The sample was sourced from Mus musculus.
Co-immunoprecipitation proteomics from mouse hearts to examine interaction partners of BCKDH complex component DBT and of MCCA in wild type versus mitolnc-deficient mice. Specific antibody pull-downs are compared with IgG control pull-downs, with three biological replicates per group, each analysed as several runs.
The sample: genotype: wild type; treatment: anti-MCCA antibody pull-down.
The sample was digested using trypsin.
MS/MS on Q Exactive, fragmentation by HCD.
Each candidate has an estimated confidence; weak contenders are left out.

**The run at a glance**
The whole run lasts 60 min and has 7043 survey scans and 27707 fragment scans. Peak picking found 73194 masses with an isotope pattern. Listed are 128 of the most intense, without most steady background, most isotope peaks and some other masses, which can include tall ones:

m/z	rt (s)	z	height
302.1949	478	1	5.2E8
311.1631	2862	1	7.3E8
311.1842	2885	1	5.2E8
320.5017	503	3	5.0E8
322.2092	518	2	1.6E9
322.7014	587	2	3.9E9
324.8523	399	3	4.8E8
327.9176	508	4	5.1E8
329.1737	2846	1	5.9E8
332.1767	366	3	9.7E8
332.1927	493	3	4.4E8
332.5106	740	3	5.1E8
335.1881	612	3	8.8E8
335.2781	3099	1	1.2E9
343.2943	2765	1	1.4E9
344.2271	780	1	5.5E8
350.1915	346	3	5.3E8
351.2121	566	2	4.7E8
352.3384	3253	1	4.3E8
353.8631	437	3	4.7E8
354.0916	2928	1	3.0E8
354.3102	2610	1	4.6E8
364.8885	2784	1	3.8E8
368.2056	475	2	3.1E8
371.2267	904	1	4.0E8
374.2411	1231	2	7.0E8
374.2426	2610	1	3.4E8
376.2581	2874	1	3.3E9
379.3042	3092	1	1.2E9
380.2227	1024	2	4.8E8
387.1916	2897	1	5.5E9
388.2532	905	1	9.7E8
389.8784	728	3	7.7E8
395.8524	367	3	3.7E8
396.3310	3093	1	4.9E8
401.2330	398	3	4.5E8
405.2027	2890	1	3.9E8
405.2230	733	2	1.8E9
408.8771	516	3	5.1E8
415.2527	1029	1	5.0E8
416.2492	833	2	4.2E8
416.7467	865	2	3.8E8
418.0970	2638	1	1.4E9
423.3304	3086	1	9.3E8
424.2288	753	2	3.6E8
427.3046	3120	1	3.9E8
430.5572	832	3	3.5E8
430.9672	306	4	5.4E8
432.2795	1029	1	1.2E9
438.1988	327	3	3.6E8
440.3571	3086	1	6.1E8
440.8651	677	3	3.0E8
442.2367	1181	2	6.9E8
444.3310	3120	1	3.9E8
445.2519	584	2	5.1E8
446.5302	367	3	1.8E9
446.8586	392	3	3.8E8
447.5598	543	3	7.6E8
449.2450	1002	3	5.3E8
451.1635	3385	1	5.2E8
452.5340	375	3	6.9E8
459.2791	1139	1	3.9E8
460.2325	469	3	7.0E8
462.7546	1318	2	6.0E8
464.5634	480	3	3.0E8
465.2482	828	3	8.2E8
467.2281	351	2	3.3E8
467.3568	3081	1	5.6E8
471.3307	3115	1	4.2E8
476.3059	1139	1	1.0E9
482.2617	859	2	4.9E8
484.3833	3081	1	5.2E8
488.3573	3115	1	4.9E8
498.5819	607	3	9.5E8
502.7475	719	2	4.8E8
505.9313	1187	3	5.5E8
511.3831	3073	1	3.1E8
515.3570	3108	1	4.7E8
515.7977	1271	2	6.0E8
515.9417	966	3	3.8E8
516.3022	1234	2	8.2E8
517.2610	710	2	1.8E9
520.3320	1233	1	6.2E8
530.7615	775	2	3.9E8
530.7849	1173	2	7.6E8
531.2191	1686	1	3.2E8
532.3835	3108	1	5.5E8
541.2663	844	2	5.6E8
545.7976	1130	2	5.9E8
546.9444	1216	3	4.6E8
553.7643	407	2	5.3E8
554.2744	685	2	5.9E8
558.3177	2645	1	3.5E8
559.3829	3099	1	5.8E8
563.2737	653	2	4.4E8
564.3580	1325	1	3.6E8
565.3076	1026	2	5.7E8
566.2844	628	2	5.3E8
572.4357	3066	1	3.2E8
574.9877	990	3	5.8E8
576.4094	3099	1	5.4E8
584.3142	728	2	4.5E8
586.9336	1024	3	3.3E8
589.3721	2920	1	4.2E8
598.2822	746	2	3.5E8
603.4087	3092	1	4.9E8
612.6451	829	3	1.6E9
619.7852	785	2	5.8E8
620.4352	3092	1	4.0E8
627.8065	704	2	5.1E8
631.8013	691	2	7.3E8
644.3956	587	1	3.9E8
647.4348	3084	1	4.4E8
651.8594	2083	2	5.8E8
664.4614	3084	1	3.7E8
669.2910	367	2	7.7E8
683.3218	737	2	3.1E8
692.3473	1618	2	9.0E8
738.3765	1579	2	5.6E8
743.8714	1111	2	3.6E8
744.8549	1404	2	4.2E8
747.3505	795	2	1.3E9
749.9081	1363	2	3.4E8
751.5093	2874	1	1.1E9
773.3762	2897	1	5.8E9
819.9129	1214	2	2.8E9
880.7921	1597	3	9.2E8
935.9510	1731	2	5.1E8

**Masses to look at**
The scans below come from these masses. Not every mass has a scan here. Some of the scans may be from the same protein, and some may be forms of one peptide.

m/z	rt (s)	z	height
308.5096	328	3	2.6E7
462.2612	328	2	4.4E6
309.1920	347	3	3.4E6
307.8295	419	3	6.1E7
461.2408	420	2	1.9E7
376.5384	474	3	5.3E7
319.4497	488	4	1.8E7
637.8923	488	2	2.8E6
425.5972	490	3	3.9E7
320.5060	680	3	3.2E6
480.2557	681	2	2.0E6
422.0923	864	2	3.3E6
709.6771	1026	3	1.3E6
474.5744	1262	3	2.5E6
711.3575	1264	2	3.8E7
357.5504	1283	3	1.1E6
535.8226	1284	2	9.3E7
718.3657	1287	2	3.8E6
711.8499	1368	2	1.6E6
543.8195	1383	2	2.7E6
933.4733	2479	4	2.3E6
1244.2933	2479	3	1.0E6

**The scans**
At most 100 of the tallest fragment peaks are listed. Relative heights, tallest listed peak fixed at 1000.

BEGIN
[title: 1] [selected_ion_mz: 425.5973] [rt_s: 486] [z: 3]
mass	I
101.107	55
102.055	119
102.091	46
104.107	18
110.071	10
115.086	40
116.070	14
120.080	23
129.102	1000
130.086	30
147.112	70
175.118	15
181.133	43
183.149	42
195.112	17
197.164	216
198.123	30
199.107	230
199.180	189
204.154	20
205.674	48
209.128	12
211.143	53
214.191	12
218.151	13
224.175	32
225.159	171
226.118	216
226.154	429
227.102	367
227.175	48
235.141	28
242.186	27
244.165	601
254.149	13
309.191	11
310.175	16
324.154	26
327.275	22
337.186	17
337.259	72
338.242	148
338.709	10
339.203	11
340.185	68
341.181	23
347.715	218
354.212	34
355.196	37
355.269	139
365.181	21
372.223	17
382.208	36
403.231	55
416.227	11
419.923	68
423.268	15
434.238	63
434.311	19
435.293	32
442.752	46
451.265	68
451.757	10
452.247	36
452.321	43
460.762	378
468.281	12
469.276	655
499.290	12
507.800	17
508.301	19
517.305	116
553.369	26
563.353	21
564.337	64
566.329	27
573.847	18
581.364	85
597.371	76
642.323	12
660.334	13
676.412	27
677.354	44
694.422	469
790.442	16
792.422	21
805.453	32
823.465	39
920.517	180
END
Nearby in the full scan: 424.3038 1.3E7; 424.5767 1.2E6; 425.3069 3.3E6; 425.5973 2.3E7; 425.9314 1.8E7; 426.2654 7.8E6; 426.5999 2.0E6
Rank 1: KLLPEPKPQPK
Chance of being right: 0.99
Source protein: Titin (Ttn, A2ASS6)
Interpreted peaks:
m/z 147.112: y1+ +K
m/z 244.165: y2+ +P
m/z 372.223: y3+ +Q
m/z 469.276: y4+ +P
m/z 235.141: y4++
m/z 597.371: y5+ +K
m/z 694.422: y6+ +P
m/z 347.715: y6++
m/z 823.465: y7+ +E
m/z 920.517: y8+ +P
m/z 460.762: y8++
m/z 517.305: y9++ +L
m/z 573.847: y10++ +L
m/z 242.186: b2+ +KL
m/z 355.269: b3+ +L
m/z 452.321: b4+ +P
m/z 581.364: b5+ +E
m/z 129.102: y1-H2O+
m/z 130.086: y1-NH3+
m/z 226.154: y2-H2O+
m/z 354.212: y3-H2O+
m/z 355.196: y3-NH3+
m/z 451.265: y4-H2O+
m/z 452.247: y4-NH3+
m/z 339.203: y6-NH3++
m/z 805.453: y7-H2O+
m/z 403.231: y7-H2O++
m/z 451.757: y8-H2O++
m/z 508.301: y9-H2O++
m/z 224.175: b2-H2O+
m/z 225.159: b2-NH3+
m/z 337.259: b3-H2O+
m/z 338.242: b3-NH3+
m/z 434.311: b4-H2O+
m/z 435.293: b4-NH3+
m/z 218.151: b4-NH3++
m/z 563.353: b5-H2O+
m/z 564.337: b5-NH3+
m/z 507.800: b9-NH3++
m/z 101.107: a1+
m/z 214.191: a2+
m/z 327.275: a3+
m/z 553.369: a5+
m/z 419.923: precursor-NH3+++
m/z 183.149: internal-LP-CO
m/z 198.123: internal-PQ-CO
m/z 199.107: internal-PE-CO
m/z 199.180: internal-LL-CO
m/z 211.143: internal-LP
m/z 226.118: internal-PQ
m/z 227.102: internal-PE
m/z 227.175: internal-LL
m/z 324.154: internal-PEP
m/z 340.185: internal-LPE
m/z 102.055: Imm-E

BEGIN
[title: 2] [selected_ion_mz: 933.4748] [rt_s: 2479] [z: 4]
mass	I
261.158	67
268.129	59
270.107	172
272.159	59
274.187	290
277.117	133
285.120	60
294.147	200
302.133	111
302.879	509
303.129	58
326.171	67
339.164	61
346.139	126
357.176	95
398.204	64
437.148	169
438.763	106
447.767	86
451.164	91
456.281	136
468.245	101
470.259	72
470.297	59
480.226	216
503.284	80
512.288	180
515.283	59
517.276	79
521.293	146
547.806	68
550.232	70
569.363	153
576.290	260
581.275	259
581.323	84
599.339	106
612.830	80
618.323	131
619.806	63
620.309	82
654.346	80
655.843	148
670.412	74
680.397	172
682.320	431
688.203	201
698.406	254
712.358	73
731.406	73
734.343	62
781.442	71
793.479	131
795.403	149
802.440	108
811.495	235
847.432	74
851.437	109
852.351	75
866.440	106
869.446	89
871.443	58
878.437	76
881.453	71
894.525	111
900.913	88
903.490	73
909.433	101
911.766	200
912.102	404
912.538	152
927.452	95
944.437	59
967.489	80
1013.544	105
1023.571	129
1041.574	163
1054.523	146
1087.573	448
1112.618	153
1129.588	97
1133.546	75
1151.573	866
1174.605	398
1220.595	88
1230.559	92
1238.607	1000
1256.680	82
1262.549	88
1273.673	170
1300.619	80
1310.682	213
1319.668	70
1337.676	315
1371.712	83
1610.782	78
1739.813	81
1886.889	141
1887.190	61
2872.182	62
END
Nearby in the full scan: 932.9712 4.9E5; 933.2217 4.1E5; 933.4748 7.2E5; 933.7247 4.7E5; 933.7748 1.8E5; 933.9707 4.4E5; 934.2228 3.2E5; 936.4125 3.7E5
Rank 1: EIKDIVLTEAESVGSSAIFEC[Carbamidomethyl]LVSPSTAITTWM[Oxidation]K via the M+2 peak
Chance of being right: 0.98
Source protein: Titin (Ttn, A2ASS6)
Interpreted peaks:
m/z 294.147: y2+ +M[Oxidation]K
m/z 480.226: y3+ +W
m/z 581.275: y4+ +T
m/z 682.320: y5+ +T
m/z 795.403: y6+ +I
m/z 398.204: y6++
m/z 866.440: y7+ +A
m/z 967.489: y8+ +T
m/z 1054.523: y9+ +S
m/z 1151.573: y10+ +P
m/z 576.290: y10++
m/z 1238.607: y11+ +S
m/z 619.806: y11++
m/z 1337.676: y12+ +V
m/z 1610.782: y14+ +C[Carbamidomethyl]L
m/z 1739.813: y15+ +E
m/z 1886.889: y16+ +F
m/z 599.339: b5+
m/z 698.406: b6+ +V
m/z 811.495: b7+ +L
m/z 912.538: b8+ +T
m/z 1041.574: b9+ +E
m/z 521.293: b9++
m/z 1112.618: b10+ +A
m/z 277.117: y2-NH3+
m/z 517.276: y4-CH4SO+
m/z 618.323: y5-CH4SO+
m/z 731.406: y6-CH4SO+
m/z 802.440: y7-CH4SO+
m/z 903.490: y8-CH4SO+
m/z 1087.573: y10-CH4SO+
m/z 1174.605: y11-CH4SO+
m/z 1220.595: y11-H2O+
m/z 1273.673: y12-CH4SO+
m/z 1319.668: y12-H2O+
m/z 1300.619: y24-NH3++
m/z 468.245: b4-H2O+
m/z 581.323: b5-H2O+
m/z 680.397: b6-H2O+
m/z 793.479: b7-H2O+
m/z 894.525: b8-H2O+
m/z 447.767: b8-H2O++
m/z 1023.571: b9-H2O+
m/z 512.288: b9-H2O++
m/z 547.806: b10-H2O++
m/z 1310.682: b12-H2O+
m/z 655.843: b12-H2O++
m/z 670.412: a6+
m/z 261.158: internal-IF
m/z 272.159: internal-SAI
m/z 302.133: internal-TEA
m/z 303.129: internal-GSSA
m/z 357.176: internal-PSTA
m/z 437.148: internal-FEC[Carbamidomethyl]
m/z 456.281: internal-KDIV
m/z 470.259: internal-PSTAI
m/z 470.297: internal-IKDI
m/z 550.232: internal-IFEC[Carbamidomethyl]
m/z 620.309: y11++ M+1

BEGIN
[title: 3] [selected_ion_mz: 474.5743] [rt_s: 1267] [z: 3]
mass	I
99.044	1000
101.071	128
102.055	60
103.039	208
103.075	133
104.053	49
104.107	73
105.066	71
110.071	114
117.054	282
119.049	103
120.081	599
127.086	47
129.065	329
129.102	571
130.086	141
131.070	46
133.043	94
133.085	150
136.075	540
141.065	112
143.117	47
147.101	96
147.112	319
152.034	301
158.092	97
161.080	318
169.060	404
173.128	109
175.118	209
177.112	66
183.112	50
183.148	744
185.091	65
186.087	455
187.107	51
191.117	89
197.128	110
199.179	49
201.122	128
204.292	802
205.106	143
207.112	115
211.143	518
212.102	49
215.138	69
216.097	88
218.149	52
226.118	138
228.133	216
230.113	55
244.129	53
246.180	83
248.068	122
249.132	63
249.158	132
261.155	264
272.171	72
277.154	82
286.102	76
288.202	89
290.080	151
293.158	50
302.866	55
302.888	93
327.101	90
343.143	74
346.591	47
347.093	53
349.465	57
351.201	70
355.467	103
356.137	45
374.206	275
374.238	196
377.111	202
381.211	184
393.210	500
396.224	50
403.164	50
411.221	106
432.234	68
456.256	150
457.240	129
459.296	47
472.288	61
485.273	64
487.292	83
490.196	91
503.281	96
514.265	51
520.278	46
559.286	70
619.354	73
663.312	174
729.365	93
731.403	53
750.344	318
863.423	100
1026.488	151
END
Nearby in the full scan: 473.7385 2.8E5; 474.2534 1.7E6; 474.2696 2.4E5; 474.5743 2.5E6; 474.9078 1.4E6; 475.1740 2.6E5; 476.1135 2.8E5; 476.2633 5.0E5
Rank 1: GQPLYLSC[Carbamidomethyl]ELNK
Chance of being right: 0.99
Source protein: Titin (Ttn, A2ASS6)
Interpreted peaks:
m/z 147.112: y1+ +K
m/z 261.155: y2+ +N
m/z 374.238: y3+ +L
m/z 503.281: y4+ +E
m/z 663.312: y5+ +C[Carbamidomethyl]
m/z 750.344: y6+ +S
m/z 863.423: y7+ +L
m/z 1026.488: y8+ +Y
m/z 186.087: b2+ +GQ
m/z 396.224: b4+ +PL
m/z 559.286: b5+ +Y
m/z 129.102: y1-H2O+
m/z 130.086: y1-NH3+
m/z 244.129: y2-NH3+
m/z 485.273: y4-H2O+
m/z 169.060: b2-NH3+
m/z 158.092: a2+
m/z 374.206: internal-PLY
m/z 377.111: internal-SC[Carbamidomethyl]E
m/z 403.164: internal-C[Carbamidomethyl]EL
m/z 487.292: internal-PLYL
m/z 490.196: internal-LSC[Carbamidomethyl]E
m/z 101.071: Imm-Q
m/z 102.055: Imm-E
m/z 133.043: Imm-C(cam)
m/z 136.075: Imm-Y

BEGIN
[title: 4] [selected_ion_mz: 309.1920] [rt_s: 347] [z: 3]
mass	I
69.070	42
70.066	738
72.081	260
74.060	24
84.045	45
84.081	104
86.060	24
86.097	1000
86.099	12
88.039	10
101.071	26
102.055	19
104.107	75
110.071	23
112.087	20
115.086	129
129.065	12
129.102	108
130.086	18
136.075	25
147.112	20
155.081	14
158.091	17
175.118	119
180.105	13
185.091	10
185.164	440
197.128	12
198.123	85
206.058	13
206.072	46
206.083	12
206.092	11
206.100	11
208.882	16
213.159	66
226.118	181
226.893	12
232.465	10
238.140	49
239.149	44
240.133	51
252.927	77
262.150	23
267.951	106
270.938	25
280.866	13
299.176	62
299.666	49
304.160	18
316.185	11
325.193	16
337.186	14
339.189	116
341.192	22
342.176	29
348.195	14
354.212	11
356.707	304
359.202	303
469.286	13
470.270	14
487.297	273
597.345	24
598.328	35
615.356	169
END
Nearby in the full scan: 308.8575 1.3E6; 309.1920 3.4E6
Rank 1: IVPQKPSR via the M+1 peak
Chance of being right: 0.99
Source protein: Titin (Ttn, A2ASS6)
Interpreted peaks:
m/z 175.118: y1+ +R
m/z 262.150: y2+ +S
m/z 359.202: y3+ +P
m/z 180.105: y3++
m/z 487.297: y4+ +K
m/z 615.356: y5+ +Q
m/z 356.707: y6++ +P
m/z 238.140: y6+++
m/z 213.159: b2+ +IV
m/z 158.091: y1-NH3+
m/z 341.192: y3-H2O+
m/z 342.176: y3-NH3+
m/z 469.286: y4-H2O+
m/z 470.270: y4-NH3+
m/z 597.345: y5-H2O+
m/z 598.328: y5-NH3+
m/z 299.176: y5-H2O++
m/z 299.666: y5-NH3++
m/z 348.195: y6-NH3++
m/z 185.164: a2+
m/z 185.091: internal-PS
m/z 197.128: internal-VP
m/z 198.123: internal-PQ-CO
m/z 226.118: internal-PQ
m/z 354.212: internal-PQK
m/z 70.066: Imm-P
m/z 72.081: Imm-V
m/z 84.045: Imm-Q-NH3
m/z 84.081: Imm-K-NH3
m/z 86.097: Imm-L/I
m/z 101.071: Imm-Q
m/z 112.087: Imm-R-NH3

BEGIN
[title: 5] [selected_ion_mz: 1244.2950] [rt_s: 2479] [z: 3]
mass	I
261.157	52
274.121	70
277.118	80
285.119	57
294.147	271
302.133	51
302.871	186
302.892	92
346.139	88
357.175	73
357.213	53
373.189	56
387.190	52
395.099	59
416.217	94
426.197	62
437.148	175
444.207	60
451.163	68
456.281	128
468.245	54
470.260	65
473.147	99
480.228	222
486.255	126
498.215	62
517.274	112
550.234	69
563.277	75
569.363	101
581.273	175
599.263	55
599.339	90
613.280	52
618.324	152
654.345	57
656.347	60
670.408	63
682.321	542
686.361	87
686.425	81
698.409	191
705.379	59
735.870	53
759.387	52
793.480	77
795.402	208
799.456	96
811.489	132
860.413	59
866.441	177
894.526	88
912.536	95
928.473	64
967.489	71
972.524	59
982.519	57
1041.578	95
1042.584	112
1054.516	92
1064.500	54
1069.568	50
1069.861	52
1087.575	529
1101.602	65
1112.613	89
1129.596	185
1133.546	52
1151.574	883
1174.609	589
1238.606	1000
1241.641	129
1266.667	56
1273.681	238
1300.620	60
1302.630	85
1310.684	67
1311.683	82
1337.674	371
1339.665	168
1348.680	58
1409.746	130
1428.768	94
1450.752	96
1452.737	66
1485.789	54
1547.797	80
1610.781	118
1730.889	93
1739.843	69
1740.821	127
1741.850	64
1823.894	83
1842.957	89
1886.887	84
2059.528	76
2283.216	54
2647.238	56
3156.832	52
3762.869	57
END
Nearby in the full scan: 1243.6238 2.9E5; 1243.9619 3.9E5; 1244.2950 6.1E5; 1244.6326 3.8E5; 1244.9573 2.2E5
Rank 1: EIKDIVLTEAESVGSSAIFEC[Carbamidomethyl]LVSPSTAITTWM[Oxidation]K via the M+2 peak
Chance of being right: 0.99
Source protein: Titin (Ttn, A2ASS6)
Interpreted peaks:
m/z 294.147: y2+ +M[Oxidation]K
m/z 480.228: y3+ +W
m/z 581.273: y4+ +T
m/z 682.321: y5+ +T
m/z 795.402: y6+ +I
m/z 866.441: y7+ +A
m/z 967.489: y8+ +T
m/z 1054.516: y9+ +S
m/z 1151.574: y10+ +P
m/z 1238.606: y11+ +S
m/z 1337.674: y12+ +V
m/z 1450.752: y13+ +L
m/z 1610.781: y14+ +C[Carbamidomethyl]
m/z 1739.843: y15+ +E
m/z 1886.887: y16+ +F
m/z 486.255: b4+
m/z 599.339: b5+ +I
m/z 698.409: b6+ +V
m/z 811.489: b7+ +L
m/z 912.536: b8+ +T
m/z 1041.578: b9+ +E
m/z 1112.613: b10+ +A
m/z 1241.641: b11+ +E
m/z 1842.957: b18+
m/z 277.118: y2-NH3+
m/z 517.274: y4-CH4SO+
m/z 618.324: y5-CH4SO+
m/z 1087.575: y10-CH4SO+
m/z 1133.546: y10-H2O+
m/z 1174.609: y11-CH4SO+
m/z 1273.681: y12-CH4SO+
m/z 1300.620: y24-NH3++
m/z 468.245: b4-H2O+
m/z 793.480: b7-H2O+
m/z 894.526: b8-H2O+
m/z 1310.684: b12-H2O+
m/z 1409.746: b13-H2O+
m/z 705.379: b13-H2O++
m/z 670.408: a6+
m/z 261.157: internal-IF
m/z 274.121: internal-C[Carbamidomethyl]L
m/z 302.133: internal-TEA
m/z 357.175: internal-PSTA
m/z 357.213: internal-IKD
m/z 373.189: internal-C[Carbamidomethyl]LV
m/z 437.148: internal-FEC[Carbamidomethyl]
m/z 456.281: internal-KDIV
m/z 470.260: internal-PSTAI
m/z 550.234: internal-IFEC[Carbamidomethyl]
m/z 1042.584: b9+ M+1
m/z 1311.683: b12-H2O+ M+1

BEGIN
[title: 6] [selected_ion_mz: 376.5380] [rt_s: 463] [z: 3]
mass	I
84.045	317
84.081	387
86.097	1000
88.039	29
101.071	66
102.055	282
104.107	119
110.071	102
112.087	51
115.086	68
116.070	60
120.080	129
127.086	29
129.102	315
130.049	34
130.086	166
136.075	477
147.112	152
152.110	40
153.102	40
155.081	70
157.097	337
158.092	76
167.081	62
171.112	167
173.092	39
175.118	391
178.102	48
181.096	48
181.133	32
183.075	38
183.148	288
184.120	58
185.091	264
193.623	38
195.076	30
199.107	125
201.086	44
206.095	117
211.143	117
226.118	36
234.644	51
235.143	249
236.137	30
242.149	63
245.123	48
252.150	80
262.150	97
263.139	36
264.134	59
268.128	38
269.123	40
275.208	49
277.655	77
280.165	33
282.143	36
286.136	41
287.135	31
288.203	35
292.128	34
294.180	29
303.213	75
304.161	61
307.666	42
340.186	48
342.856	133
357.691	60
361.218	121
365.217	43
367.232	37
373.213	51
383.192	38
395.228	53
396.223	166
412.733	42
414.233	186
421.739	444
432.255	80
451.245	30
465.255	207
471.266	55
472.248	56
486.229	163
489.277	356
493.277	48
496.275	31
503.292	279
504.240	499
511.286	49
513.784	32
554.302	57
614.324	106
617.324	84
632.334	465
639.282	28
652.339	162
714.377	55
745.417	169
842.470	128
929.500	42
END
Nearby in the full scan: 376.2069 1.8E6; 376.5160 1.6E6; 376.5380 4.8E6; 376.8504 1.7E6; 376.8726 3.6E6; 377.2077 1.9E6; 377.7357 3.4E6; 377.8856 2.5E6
Rank 1: TPSPIEAERK
Chance of being right: 0.99
Source protein: Titin (Ttn, A2ASS6)
Interpreted peaks:
m/z 147.112: y1+ +K
m/z 303.213: y2+ +R
m/z 152.110: y2++
m/z 432.255: y3+ +E
m/z 503.292: y4+ +A
m/z 252.150: y4++
m/z 632.334: y5+ +E
m/z 745.417: y6+ +I
m/z 373.213: y6++
m/z 842.470: y7+ +P
m/z 421.739: y7++
m/z 929.500: y8+ +S
m/z 465.255: y8++
m/z 513.784: y9++ +P
m/z 342.856: y9+++
m/z 199.107: b2+ +TP
m/z 286.136: b3+ +S
m/z 383.192: b4+ +P
m/z 496.275: b5+ +I
m/z 129.102: y1-H2O+
m/z 130.086: y1-NH3+
m/z 614.324: y5-H2O+
m/z 307.666: y5-H2O++
m/z 412.733: y7-H2O++
m/z 181.096: b2-H2O+
m/z 268.128: b3-H2O+
m/z 171.112: a2+
m/z 264.134: internal-PSP-H2O
m/z 282.143: internal-PSP
m/z 340.186: internal-PIE
m/z 395.228: internal-PSPI
m/z 486.229: internal-EAER
m/z 84.045: Imm-E-H2O
m/z 84.081: Imm-K-NH3
m/z 86.097: Imm-L/I
m/z 102.055: Imm-E
m/z 112.087: Imm-R-NH3

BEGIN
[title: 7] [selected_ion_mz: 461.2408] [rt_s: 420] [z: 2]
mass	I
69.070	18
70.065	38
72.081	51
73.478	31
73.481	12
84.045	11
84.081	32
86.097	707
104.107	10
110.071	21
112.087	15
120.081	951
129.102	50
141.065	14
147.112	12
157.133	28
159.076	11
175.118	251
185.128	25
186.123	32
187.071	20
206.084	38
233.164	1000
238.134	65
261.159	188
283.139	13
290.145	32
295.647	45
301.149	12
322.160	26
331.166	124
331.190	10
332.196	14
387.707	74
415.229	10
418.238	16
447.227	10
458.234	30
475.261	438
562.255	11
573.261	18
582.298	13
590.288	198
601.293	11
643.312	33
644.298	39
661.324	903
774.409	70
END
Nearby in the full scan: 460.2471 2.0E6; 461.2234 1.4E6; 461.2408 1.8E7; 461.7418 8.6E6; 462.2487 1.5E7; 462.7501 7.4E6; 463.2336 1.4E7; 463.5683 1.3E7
Rank 1: FIADGKDR
Chance of being right: 0.99
Source protein: Titin (Ttn, A2ASS6)
Interpreted peaks:
m/z 175.118: y1+ +R
m/z 290.145: y2+ +D
m/z 418.238: y3+ +K
m/z 475.261: y4+ +G
m/z 238.134: y4++
m/z 590.288: y5+ +D
m/z 295.647: y5++
m/z 661.324: y6+ +A
m/z 331.166: y6++
m/z 774.409: y7+ +I
m/z 387.707: y7++
m/z 261.159: b2+ +FI
m/z 332.196: b3+ +A
m/z 447.227: b4+ +D
m/z 458.234: y4-NH3+
m/z 573.261: y5-NH3+
m/z 643.312: y6-H2O+
m/z 644.298: y6-NH3+
m/z 322.160: y6-H2O++
m/z 233.164: a2+
m/z 157.133: internal-IA-CO
m/z 159.076: internal-AD-CO
m/z 185.128: internal-IA
m/z 186.123: internal-GK
m/z 187.071: internal-AD
m/z 301.149: internal-DGK
m/z 84.081: Imm-K-NH3
m/z 86.097: Imm-L/I
m/z 112.087: Imm-R-NH3
m/z 120.081: Imm-F

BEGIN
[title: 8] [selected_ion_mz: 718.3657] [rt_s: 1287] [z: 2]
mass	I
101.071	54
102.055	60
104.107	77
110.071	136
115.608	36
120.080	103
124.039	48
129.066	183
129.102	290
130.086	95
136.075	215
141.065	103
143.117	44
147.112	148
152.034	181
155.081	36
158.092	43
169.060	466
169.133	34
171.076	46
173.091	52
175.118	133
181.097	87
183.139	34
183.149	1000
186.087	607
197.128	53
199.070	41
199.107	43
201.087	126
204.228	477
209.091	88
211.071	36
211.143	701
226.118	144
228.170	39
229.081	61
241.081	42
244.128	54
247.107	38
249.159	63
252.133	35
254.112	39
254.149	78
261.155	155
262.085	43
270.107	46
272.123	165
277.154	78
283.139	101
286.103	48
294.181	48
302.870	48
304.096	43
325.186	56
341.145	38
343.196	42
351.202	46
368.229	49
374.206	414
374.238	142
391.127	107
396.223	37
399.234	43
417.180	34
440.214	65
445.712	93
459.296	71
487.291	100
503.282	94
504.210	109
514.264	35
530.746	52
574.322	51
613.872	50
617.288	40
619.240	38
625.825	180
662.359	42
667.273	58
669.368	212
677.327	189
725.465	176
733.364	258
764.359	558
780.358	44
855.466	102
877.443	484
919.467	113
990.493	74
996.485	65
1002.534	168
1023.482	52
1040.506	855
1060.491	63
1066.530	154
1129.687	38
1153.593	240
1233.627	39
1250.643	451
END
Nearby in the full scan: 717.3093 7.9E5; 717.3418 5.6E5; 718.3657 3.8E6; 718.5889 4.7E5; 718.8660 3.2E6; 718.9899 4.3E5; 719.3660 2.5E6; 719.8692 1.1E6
Relative to scan 3, this peptide measures about 14.02 Da heavier. Shared peaks include that scan's b2+, b4+, y1+, y2+, y3+ and y4+. Shifted by that mass: that scan's y5+ to 677.327, y6+ to 764.359, y7+ to 877.443, y8+ to 1040.506.
Rank 1: GQPLYLSC[Propionamide]ELNK
Chance of being right: 0.75
Not ruled out: other - 0.25
Source protein: Titin (Ttn, A2ASS6), if the peptide is right
Interpreted peaks:
m/z 147.112: y1+ +K
m/z 261.155: y2+ +N
m/z 374.238: y3+ +L
m/z 503.282: y4+ +E
m/z 677.327: y5+ +C[Propionamide]
m/z 764.359: y6+ +S
m/z 877.443: y7+ +L
m/z 1040.506: y8+ +Y
m/z 1153.593: y9+ +L
m/z 1250.643: y10+ +P
m/z 625.825: y10++
m/z 186.087: b2+ +GQ
m/z 283.139: b3+ +P
m/z 396.223: b4+ +L
m/z 129.102: y1-H2O+
m/z 130.086: y1-NH3+
m/z 244.128: y2-NH3+
m/z 1023.482: y8-NH3+
m/z 1233.627: y10-NH3+
m/z 169.060: b2-NH3+
m/z 158.092: a2+
m/z 368.229: a4+
m/z 374.206: internal-PLY
m/z 391.127: internal-SC[Propionamide]E
m/z 417.180: internal-C[Propionamide]EL
m/z 487.291: internal-PLYL
m/z 504.210: internal-LSC[Propionamide]E
m/z 574.322: internal-PLYLS
m/z 101.071: Imm-Q
m/z 102.055: Imm-E
m/z 136.075: Imm-Y

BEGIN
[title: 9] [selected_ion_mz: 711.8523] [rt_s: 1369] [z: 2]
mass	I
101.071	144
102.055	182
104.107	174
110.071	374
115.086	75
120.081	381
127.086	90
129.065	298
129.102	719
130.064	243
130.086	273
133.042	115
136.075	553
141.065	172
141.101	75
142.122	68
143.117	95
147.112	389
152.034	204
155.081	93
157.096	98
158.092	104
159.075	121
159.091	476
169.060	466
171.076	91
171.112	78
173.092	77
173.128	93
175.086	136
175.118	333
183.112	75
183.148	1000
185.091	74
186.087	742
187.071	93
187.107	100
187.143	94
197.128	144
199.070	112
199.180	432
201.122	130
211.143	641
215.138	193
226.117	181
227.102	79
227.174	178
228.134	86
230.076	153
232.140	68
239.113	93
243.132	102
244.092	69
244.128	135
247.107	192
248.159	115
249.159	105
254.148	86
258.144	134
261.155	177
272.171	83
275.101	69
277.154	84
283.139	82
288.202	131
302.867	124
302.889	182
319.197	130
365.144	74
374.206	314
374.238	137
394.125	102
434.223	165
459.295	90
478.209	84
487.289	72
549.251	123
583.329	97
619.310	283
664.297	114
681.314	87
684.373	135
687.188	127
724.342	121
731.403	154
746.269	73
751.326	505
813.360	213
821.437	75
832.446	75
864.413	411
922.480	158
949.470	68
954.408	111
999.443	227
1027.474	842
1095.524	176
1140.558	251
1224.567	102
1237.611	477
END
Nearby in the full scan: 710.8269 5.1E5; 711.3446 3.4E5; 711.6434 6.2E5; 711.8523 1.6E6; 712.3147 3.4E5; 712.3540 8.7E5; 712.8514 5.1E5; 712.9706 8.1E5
Rank 1: no reliable match

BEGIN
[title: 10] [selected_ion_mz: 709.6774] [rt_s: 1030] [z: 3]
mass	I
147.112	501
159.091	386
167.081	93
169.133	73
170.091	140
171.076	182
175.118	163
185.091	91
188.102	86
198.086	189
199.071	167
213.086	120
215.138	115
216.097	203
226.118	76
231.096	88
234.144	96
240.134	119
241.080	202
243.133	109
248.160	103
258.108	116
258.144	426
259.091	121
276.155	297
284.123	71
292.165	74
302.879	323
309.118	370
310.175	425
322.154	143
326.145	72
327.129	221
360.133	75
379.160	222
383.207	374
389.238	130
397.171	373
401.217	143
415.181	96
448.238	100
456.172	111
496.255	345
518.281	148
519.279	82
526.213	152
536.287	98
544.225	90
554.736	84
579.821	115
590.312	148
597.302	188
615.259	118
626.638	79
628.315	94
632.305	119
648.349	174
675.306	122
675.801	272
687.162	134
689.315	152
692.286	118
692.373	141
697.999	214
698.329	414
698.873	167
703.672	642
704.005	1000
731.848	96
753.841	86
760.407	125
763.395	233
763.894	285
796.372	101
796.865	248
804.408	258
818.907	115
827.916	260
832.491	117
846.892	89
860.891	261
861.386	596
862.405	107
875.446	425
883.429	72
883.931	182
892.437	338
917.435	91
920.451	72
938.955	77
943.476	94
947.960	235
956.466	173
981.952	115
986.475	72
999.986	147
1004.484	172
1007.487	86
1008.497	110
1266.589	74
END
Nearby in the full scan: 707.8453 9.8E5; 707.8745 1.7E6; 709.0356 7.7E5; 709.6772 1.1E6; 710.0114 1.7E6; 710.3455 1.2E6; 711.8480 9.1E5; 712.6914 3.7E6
Rank 1: QSQEEETHRLEIEELEK
Chance of being right: 0.99
Source protein: Titin (Ttn, A2ASS6)
Interpreted peaks:
m/z 147.112: y1+ +K
m/z 276.155: y2+ +E
m/z 389.238: y3+ +L
m/z 518.281: y4+ +E
m/z 760.407: y6+ +IE
m/z 579.821: y9++ +RLE
m/z 648.349: y10++ +H
m/z 698.873: y11++ +T
m/z 763.395: y12++ +E
m/z 827.916: y13++ +E
m/z 892.437: y14++ +E
m/z 956.466: y15++ +Q
m/z 999.986: y16++ +S
m/z 216.097: b2+ +QS
m/z 258.144: y2-H2O+
m/z 818.907: y13-H2O++
m/z 883.429: y14-H2O++
m/z 883.931: y14-NH3++
m/z 947.960: y15-NH3++
m/z 198.086: b2-H2O+
m/z 199.071: b2-NH3+
m/z 326.145: b3-H2O+
m/z 327.129: b3-NH3+
m/z 456.172: b4-NH3+
m/z 554.736: b9-NH3++
m/z 675.306: b11-H2O++
m/z 675.801: b11-NH3++
m/z 731.848: b12-H2O++
m/z 796.372: b13-H2O++
m/z 796.865: b13-NH3++
m/z 860.891: b14-H2O++
m/z 861.386: b14-NH3++
m/z 917.435: b15-H2O++
m/z 981.952: b16-H2O++
m/z 188.102: a2+
m/z 703.672: precursor-H2O+++
m/z 704.005: precursor-NH3+++
m/z 213.086: internal-ET-H2O
m/z 215.138: internal-LE-CO
m/z 231.096: internal-ET
m/z 241.080: internal-EE-H2O
m/z 243.133: internal-LE
m/z 258.108: internal-QE
m/z 259.091: internal-EE
m/z 763.894: y12++ M+1

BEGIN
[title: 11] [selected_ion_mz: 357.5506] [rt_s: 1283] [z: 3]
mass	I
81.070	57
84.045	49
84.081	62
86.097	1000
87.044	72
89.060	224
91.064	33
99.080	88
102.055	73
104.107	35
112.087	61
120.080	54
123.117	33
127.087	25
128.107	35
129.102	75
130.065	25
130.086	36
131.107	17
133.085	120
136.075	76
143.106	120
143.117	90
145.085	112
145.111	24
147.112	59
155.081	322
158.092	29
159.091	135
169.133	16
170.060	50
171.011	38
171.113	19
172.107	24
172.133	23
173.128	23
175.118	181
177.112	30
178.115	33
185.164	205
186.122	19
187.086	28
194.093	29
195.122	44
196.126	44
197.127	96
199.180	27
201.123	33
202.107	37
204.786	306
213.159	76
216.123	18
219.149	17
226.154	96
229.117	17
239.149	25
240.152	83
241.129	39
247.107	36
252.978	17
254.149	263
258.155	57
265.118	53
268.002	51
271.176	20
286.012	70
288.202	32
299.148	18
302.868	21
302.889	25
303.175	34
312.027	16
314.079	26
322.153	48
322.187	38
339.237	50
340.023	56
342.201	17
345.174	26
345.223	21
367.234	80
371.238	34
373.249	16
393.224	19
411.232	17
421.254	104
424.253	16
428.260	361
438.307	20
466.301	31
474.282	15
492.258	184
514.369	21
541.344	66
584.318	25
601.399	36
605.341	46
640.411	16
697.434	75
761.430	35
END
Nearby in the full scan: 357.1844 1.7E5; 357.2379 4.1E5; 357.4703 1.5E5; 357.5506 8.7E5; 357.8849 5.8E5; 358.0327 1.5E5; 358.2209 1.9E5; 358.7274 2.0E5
Rank 1: IVPGVIGLM[Oxidation]R
Chance of being right: 0.99
Source protein: Titin (Ttn, A2ASS6)
Interpreted peaks:
m/z 175.118: y1+ +R
m/z 322.153: y2+ +M[Oxidation]
m/z 492.258: y4+ +GL
m/z 605.341: y5+ +I
m/z 303.175: y5++
m/z 761.430: y7+ +GV
m/z 213.159: b2+ +IV
m/z 367.234: b4+ +PG
m/z 466.301: b5+ +V
m/z 158.092: y1-NH3+
m/z 258.155: y2-CH4SO+
m/z 371.238: y3-CH4SO+
m/z 428.260: y4-CH4SO+
m/z 541.344: y5-CH4SO+
m/z 271.176: y5-CH4SO++
m/z 640.411: y6-CH4SO+
m/z 697.434: y7-CH4SO+
m/z 185.164: a2+
m/z 339.237: a4+
m/z 438.307: a5+
m/z 254.149: internal-VPG
m/z 424.253: internal-PGVIG
m/z 86.097: Imm-L/I
m/z 112.087: Imm-R-NH3

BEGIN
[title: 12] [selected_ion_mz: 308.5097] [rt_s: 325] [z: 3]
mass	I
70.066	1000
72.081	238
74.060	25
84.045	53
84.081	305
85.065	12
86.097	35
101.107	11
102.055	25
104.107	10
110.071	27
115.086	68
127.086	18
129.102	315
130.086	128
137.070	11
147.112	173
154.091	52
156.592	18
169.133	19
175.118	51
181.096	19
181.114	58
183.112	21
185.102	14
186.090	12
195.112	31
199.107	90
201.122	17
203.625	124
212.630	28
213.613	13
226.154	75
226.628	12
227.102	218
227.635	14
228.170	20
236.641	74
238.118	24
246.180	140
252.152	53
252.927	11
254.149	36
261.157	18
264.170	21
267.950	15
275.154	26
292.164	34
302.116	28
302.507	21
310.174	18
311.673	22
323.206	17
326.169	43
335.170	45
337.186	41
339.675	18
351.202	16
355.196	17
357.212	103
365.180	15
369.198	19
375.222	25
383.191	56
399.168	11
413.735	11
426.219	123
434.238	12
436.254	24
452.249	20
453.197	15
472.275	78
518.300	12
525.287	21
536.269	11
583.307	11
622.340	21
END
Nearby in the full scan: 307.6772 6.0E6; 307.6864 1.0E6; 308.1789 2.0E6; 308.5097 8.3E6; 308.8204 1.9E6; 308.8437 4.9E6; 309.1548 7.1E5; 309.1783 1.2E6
Rank 1: PKPEPEVK
Chance of being right: 0.99
Source protein: Titin (Ttn, A2ASS6)
Interpreted peaks:
m/z 147.112: y1+ +K
m/z 74.060: y1++
m/z 246.180: y2+ +V
m/z 375.222: y3+ +E
m/z 472.275: y4+ +P
m/z 236.641: y4++
m/z 413.735: y7++ +KPE
m/z 226.154: b2+ +PK
m/z 323.206: b3+ +P
m/z 452.249: b4+ +E
m/z 226.628: b4++
m/z 275.154: b5++ +P
m/z 339.675: b6++ +E
m/z 129.102: y1-H2O+
m/z 130.086: y1-NH3+
m/z 228.170: y2-H2O+
m/z 357.212: y3-H2O+
m/z 227.635: y4-H2O++
m/z 583.307: y5-H2O+
m/z 434.238: b4-H2O+
m/z 302.507: precursor-H2O+++
m/z 199.107: internal-PE-CO
m/z 227.102: internal-PE
m/z 326.169: internal-PEV
m/z 337.186: internal-KPE-H2O
m/z 355.196: internal-KPE
m/z 453.197: internal-PEPE
m/z 70.066: Imm-P
m/z 72.081: Imm-V
m/z 84.045: Imm-E-H2O
m/z 84.081: Imm-K-NH3
m/z 101.107: Imm-K
m/z 102.055: Imm-E

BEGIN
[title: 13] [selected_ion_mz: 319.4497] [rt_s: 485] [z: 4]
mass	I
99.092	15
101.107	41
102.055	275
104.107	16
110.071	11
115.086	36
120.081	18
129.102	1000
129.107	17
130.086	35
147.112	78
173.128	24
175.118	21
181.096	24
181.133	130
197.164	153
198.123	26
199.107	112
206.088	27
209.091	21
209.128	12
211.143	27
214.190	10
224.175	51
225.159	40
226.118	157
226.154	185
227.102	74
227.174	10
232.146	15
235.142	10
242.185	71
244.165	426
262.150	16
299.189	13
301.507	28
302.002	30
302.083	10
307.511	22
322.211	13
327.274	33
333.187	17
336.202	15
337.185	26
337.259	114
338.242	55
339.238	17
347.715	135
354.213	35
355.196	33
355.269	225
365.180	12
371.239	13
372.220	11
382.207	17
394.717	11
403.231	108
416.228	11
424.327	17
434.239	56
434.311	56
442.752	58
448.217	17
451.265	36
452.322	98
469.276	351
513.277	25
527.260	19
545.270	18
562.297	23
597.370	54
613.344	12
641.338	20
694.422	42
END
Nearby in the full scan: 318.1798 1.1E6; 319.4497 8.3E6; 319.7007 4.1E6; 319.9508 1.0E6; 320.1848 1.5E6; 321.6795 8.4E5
The same neutral mass as scan 1, at another charge and at about the same time. Recurring here: scan 1's y1+, y2+, y3+, y4+, y4++, y5+, y6+ and y6++.
Rank 1: KLLPEPKPQPK
Chance of being right: 0.99
Source protein: Titin (Ttn, A2ASS6)
Interpreted peaks:
m/z 147.112: y1+ +K
m/z 244.165: y2+ +P
m/z 372.220: y3+ +Q
m/z 469.276: y4+ +P
m/z 235.142: y4++
m/z 597.370: y5+ +K
m/z 299.189: y5++
m/z 694.422: y6+ +P
m/z 347.715: y6++
m/z 232.146: y6+++
m/z 307.511: y8+++ +PE
m/z 242.185: b2+ +KL
m/z 355.269: b3+ +L
m/z 452.322: b4+ +P
m/z 129.102: y1-H2O+
m/z 130.086: y1-NH3+
m/z 226.154: y2-H2O+
m/z 354.213: y3-H2O+
m/z 355.196: y3-NH3+
m/z 451.265: y4-H2O+
m/z 403.231: y7-H2O++
m/z 224.175: b2-H2O+
m/z 225.159: b2-NH3+
m/z 337.259: b3-H2O+
m/z 338.242: b3-NH3+
m/z 434.311: b4-H2O+
m/z 101.107: a1+
m/z 214.190: a2+
m/z 327.274: a3+
m/z 424.327: a4+
m/z 198.123: internal-PQ-CO
m/z 199.107: internal-PE-CO
m/z 209.091: internal-PE-H2O
m/z 211.143: internal-LP
m/z 226.118: internal-PQ
m/z 227.102: internal-PE
m/z 227.174: internal-LL
m/z 102.055: Imm-E

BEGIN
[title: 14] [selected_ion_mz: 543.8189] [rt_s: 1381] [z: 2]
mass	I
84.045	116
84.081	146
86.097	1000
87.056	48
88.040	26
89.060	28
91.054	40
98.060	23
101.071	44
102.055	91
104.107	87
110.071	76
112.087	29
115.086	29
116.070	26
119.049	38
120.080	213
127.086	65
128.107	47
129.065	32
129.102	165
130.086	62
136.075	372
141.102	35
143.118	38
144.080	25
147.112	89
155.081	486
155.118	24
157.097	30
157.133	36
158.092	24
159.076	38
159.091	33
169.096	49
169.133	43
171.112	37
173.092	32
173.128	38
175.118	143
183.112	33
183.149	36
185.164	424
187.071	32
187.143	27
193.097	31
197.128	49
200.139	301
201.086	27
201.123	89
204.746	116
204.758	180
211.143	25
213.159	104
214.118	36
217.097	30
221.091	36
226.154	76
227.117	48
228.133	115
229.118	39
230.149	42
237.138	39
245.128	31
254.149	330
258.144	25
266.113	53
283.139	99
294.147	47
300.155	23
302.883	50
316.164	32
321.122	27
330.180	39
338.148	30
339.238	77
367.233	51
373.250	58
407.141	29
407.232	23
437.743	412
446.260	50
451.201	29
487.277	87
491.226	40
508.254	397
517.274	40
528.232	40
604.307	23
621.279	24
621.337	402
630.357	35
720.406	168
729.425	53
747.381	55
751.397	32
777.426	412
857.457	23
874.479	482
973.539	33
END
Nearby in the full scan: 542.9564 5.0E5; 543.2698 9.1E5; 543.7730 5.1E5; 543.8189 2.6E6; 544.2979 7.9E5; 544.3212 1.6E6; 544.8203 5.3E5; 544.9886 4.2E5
Against scan 11, this peptide measures about 15.99 Da heavier. Recurring here: scan 11's b2+, b4+ and y1+. Moved by the same mass: scan 11's y2+ to 338.148, y4+ to 508.254, y5+ to 621.337, y7+ to 777.426.
Rank 1: IVPGVIGLM[Dioxidation]R
Chance of being right: 0.90
Source protein: Titin (Ttn, A2ASS6)
Interpreted peaks:
m/z 175.118: y1+ +R
m/z 338.148: y2+ +M[Dioxidation]
m/z 508.254: y4+ +GL
m/z 621.337: y5+ +I
m/z 720.406: y6+ +V
m/z 777.426: y7+ +G
m/z 874.479: y8+ +P
m/z 437.743: y8++
m/z 973.539: y9+ +V
m/z 487.277: y9++
m/z 213.159: b2+ +IV
m/z 367.233: b4+ +PG
m/z 158.092: y1-NH3+
m/z 321.122: y2-NH3+
m/z 491.226: y4-NH3+
m/z 604.307: y5-NH3+
m/z 857.457: y8-NH3+
m/z 185.164: a2+
m/z 339.238: a4+
m/z 127.086: internal-PG-CO
m/z 129.102: internal-GV-CO
m/z 143.118: internal-IG-CO
m/z 155.081: internal-PG
m/z 157.097: internal-GV
m/z 169.133: internal-VP-CO
m/z 171.112: internal-IG
m/z 197.128: internal-VP
m/z 254.149: internal-VPG
m/z 86.097: Imm-L/I
m/z 112.087: Imm-R-NH3

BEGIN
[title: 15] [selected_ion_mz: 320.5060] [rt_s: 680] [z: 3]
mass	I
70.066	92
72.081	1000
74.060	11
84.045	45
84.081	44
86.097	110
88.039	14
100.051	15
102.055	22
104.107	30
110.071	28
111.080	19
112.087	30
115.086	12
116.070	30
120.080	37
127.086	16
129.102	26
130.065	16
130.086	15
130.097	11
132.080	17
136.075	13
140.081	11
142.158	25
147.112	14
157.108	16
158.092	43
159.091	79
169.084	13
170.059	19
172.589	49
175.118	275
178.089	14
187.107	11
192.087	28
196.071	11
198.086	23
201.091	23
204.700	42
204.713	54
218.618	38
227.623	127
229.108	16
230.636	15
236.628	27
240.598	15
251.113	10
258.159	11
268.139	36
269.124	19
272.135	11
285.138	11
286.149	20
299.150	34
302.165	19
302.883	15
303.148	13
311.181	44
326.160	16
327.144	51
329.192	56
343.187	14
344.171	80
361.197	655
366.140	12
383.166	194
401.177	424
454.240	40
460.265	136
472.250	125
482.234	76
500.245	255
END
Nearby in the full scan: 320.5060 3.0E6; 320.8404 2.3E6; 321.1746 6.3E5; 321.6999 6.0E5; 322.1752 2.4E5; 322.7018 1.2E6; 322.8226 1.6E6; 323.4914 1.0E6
Rank 1: ERDVVWR
Chance of being right: 0.99
Source protein: Titin (Ttn, A2ASS6)
Interpreted peaks:
m/z 175.118: y1+ +R
m/z 361.197: y2+ +W
m/z 460.265: y3+ +V
m/z 230.636: y3++
m/z 286.149: b2+ +ER
m/z 401.177: b3+ +D
m/z 201.091: b3++
m/z 500.245: b4+ +V
m/z 157.108: y1-H2O+
m/z 158.092: y1-NH3+
m/z 343.187: y2-H2O+
m/z 344.171: y2-NH3+
m/z 172.589: y2-NH3++
m/z 268.139: b2-H2O+
m/z 269.124: b2-NH3+
m/z 383.166: b3-H2O+
m/z 192.087: b3-H2O++
m/z 482.234: b4-H2O+
m/z 102.055: a1+
m/z 472.250: a4+
m/z 272.135: internal-RD
m/z 72.081: Imm-V
m/z 84.045: Imm-E-H2O
m/z 88.039: Imm-D
m/z 112.087: Imm-R-NH3
m/z 159.091: Imm-W

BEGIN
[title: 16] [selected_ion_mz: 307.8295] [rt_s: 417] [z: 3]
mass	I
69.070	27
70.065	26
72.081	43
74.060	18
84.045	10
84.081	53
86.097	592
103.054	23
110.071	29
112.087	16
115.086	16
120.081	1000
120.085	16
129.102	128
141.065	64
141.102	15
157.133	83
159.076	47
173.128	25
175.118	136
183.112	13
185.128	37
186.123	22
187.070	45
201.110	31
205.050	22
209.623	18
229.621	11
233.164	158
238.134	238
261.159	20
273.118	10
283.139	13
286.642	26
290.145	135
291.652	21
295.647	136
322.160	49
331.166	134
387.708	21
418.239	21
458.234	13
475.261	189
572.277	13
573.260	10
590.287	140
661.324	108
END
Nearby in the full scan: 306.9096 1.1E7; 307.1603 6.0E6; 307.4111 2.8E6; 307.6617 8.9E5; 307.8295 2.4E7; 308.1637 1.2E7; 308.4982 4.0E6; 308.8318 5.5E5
Same neutral mass as scan 7, at another charge and at about the same time. Recurring here: scan 7's y3+, y4+, y4++, y5+, y5++, y6+, y6++ and y7++.
Rank 1: FIADGKDR
Chance of being right: 0.99
Source protein: Titin (Ttn, A2ASS6)
Interpreted peaks:
m/z 175.118: y1+ +R
m/z 290.145: y2+ +D
m/z 418.239: y3+ +K
m/z 209.623: y3++
m/z 475.261: y4+ +G
m/z 238.134: y4++
m/z 590.287: y5+ +D
m/z 295.647: y5++
m/z 661.324: y6+ +A
m/z 331.166: y6++
m/z 387.708: y7++ +I
m/z 261.159: b2+ +FI
m/z 273.118: y2-NH3+
m/z 201.110: y3-NH3++
m/z 458.234: y4-NH3+
m/z 229.621: y4-NH3++
m/z 572.277: y5-H2O+
m/z 573.260: y5-NH3+
m/z 286.642: y5-H2O++
m/z 322.160: y6-H2O++
m/z 233.164: a2+
m/z 157.133: internal-IA-CO
m/z 159.076: internal-AD-CO
m/z 185.128: internal-IA
m/z 186.123: internal-GK
m/z 187.070: internal-AD
m/z 84.081: Imm-K-NH3
m/z 86.097: Imm-L/I
m/z 112.087: Imm-R-NH3
m/z 120.081: Imm-F

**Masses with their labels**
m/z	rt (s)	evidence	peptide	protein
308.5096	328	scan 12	PKPEPEVK	Ttn
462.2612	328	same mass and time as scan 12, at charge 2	PKPEPEVK	Ttn
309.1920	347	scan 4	IVPQKPSR via the M+1 peak	Ttn
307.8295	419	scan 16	FIADGKDR	Ttn
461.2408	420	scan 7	FIADGKDR	Ttn
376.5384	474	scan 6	TPSPIEAERK	Ttn
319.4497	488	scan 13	KLLPEPKPQPK	Ttn
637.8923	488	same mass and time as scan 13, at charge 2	KLLPEPKPQPK	Ttn
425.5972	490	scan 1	KLLPEPKPQPK	Ttn
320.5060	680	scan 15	ERDVVWR	Ttn
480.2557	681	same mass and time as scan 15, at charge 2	ERDVVWR	Ttn
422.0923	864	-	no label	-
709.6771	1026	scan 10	QSQEEETHRLEIEELEK	Ttn
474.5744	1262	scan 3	GQPLYLSC[Carbamidomethyl]ELNK	Ttn
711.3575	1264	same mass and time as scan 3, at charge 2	GQPLYLSC[Carbamidomethyl]ELNK	Ttn
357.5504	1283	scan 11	IVPGVIGLM[Oxidation]R	Ttn
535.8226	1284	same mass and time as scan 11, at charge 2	IVPGVIGLM[Oxidation]R	Ttn
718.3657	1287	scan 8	GQPLYLSC[Propionamide]ELNK (uncertain)	Ttn, if the peptide is right
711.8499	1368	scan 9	no label	-
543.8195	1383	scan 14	IVPGVIGLM[Dioxidation]R	Ttn
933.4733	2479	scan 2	EIKDIVLTEAESVGSSAIFEC[Carbamidomethyl]LVSPSTAITTWM[Oxidation]K via the M+2 peak	Ttn
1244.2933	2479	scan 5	EIKDIVLTEAESVGSSAIFEC[Carbamidomethyl]LVSPSTAITTWM[Oxidation]K via the M+2 peak	Ttn

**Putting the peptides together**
- Scans 1, 2, 3, 4, 5, 6, 7, 10, 11, 12, 13, 14, 15 and 16: 10 peptides of Titin (Ttn, A2ASS6). These scans cover residues 9503-9519, 10099-10106, 12725-12735, 12813-12820, 12869-12878, 12909-12942, 12955-12962, 13016-13034 and 13047-13056 of its 35213 residues. Scan 8 may belong here too.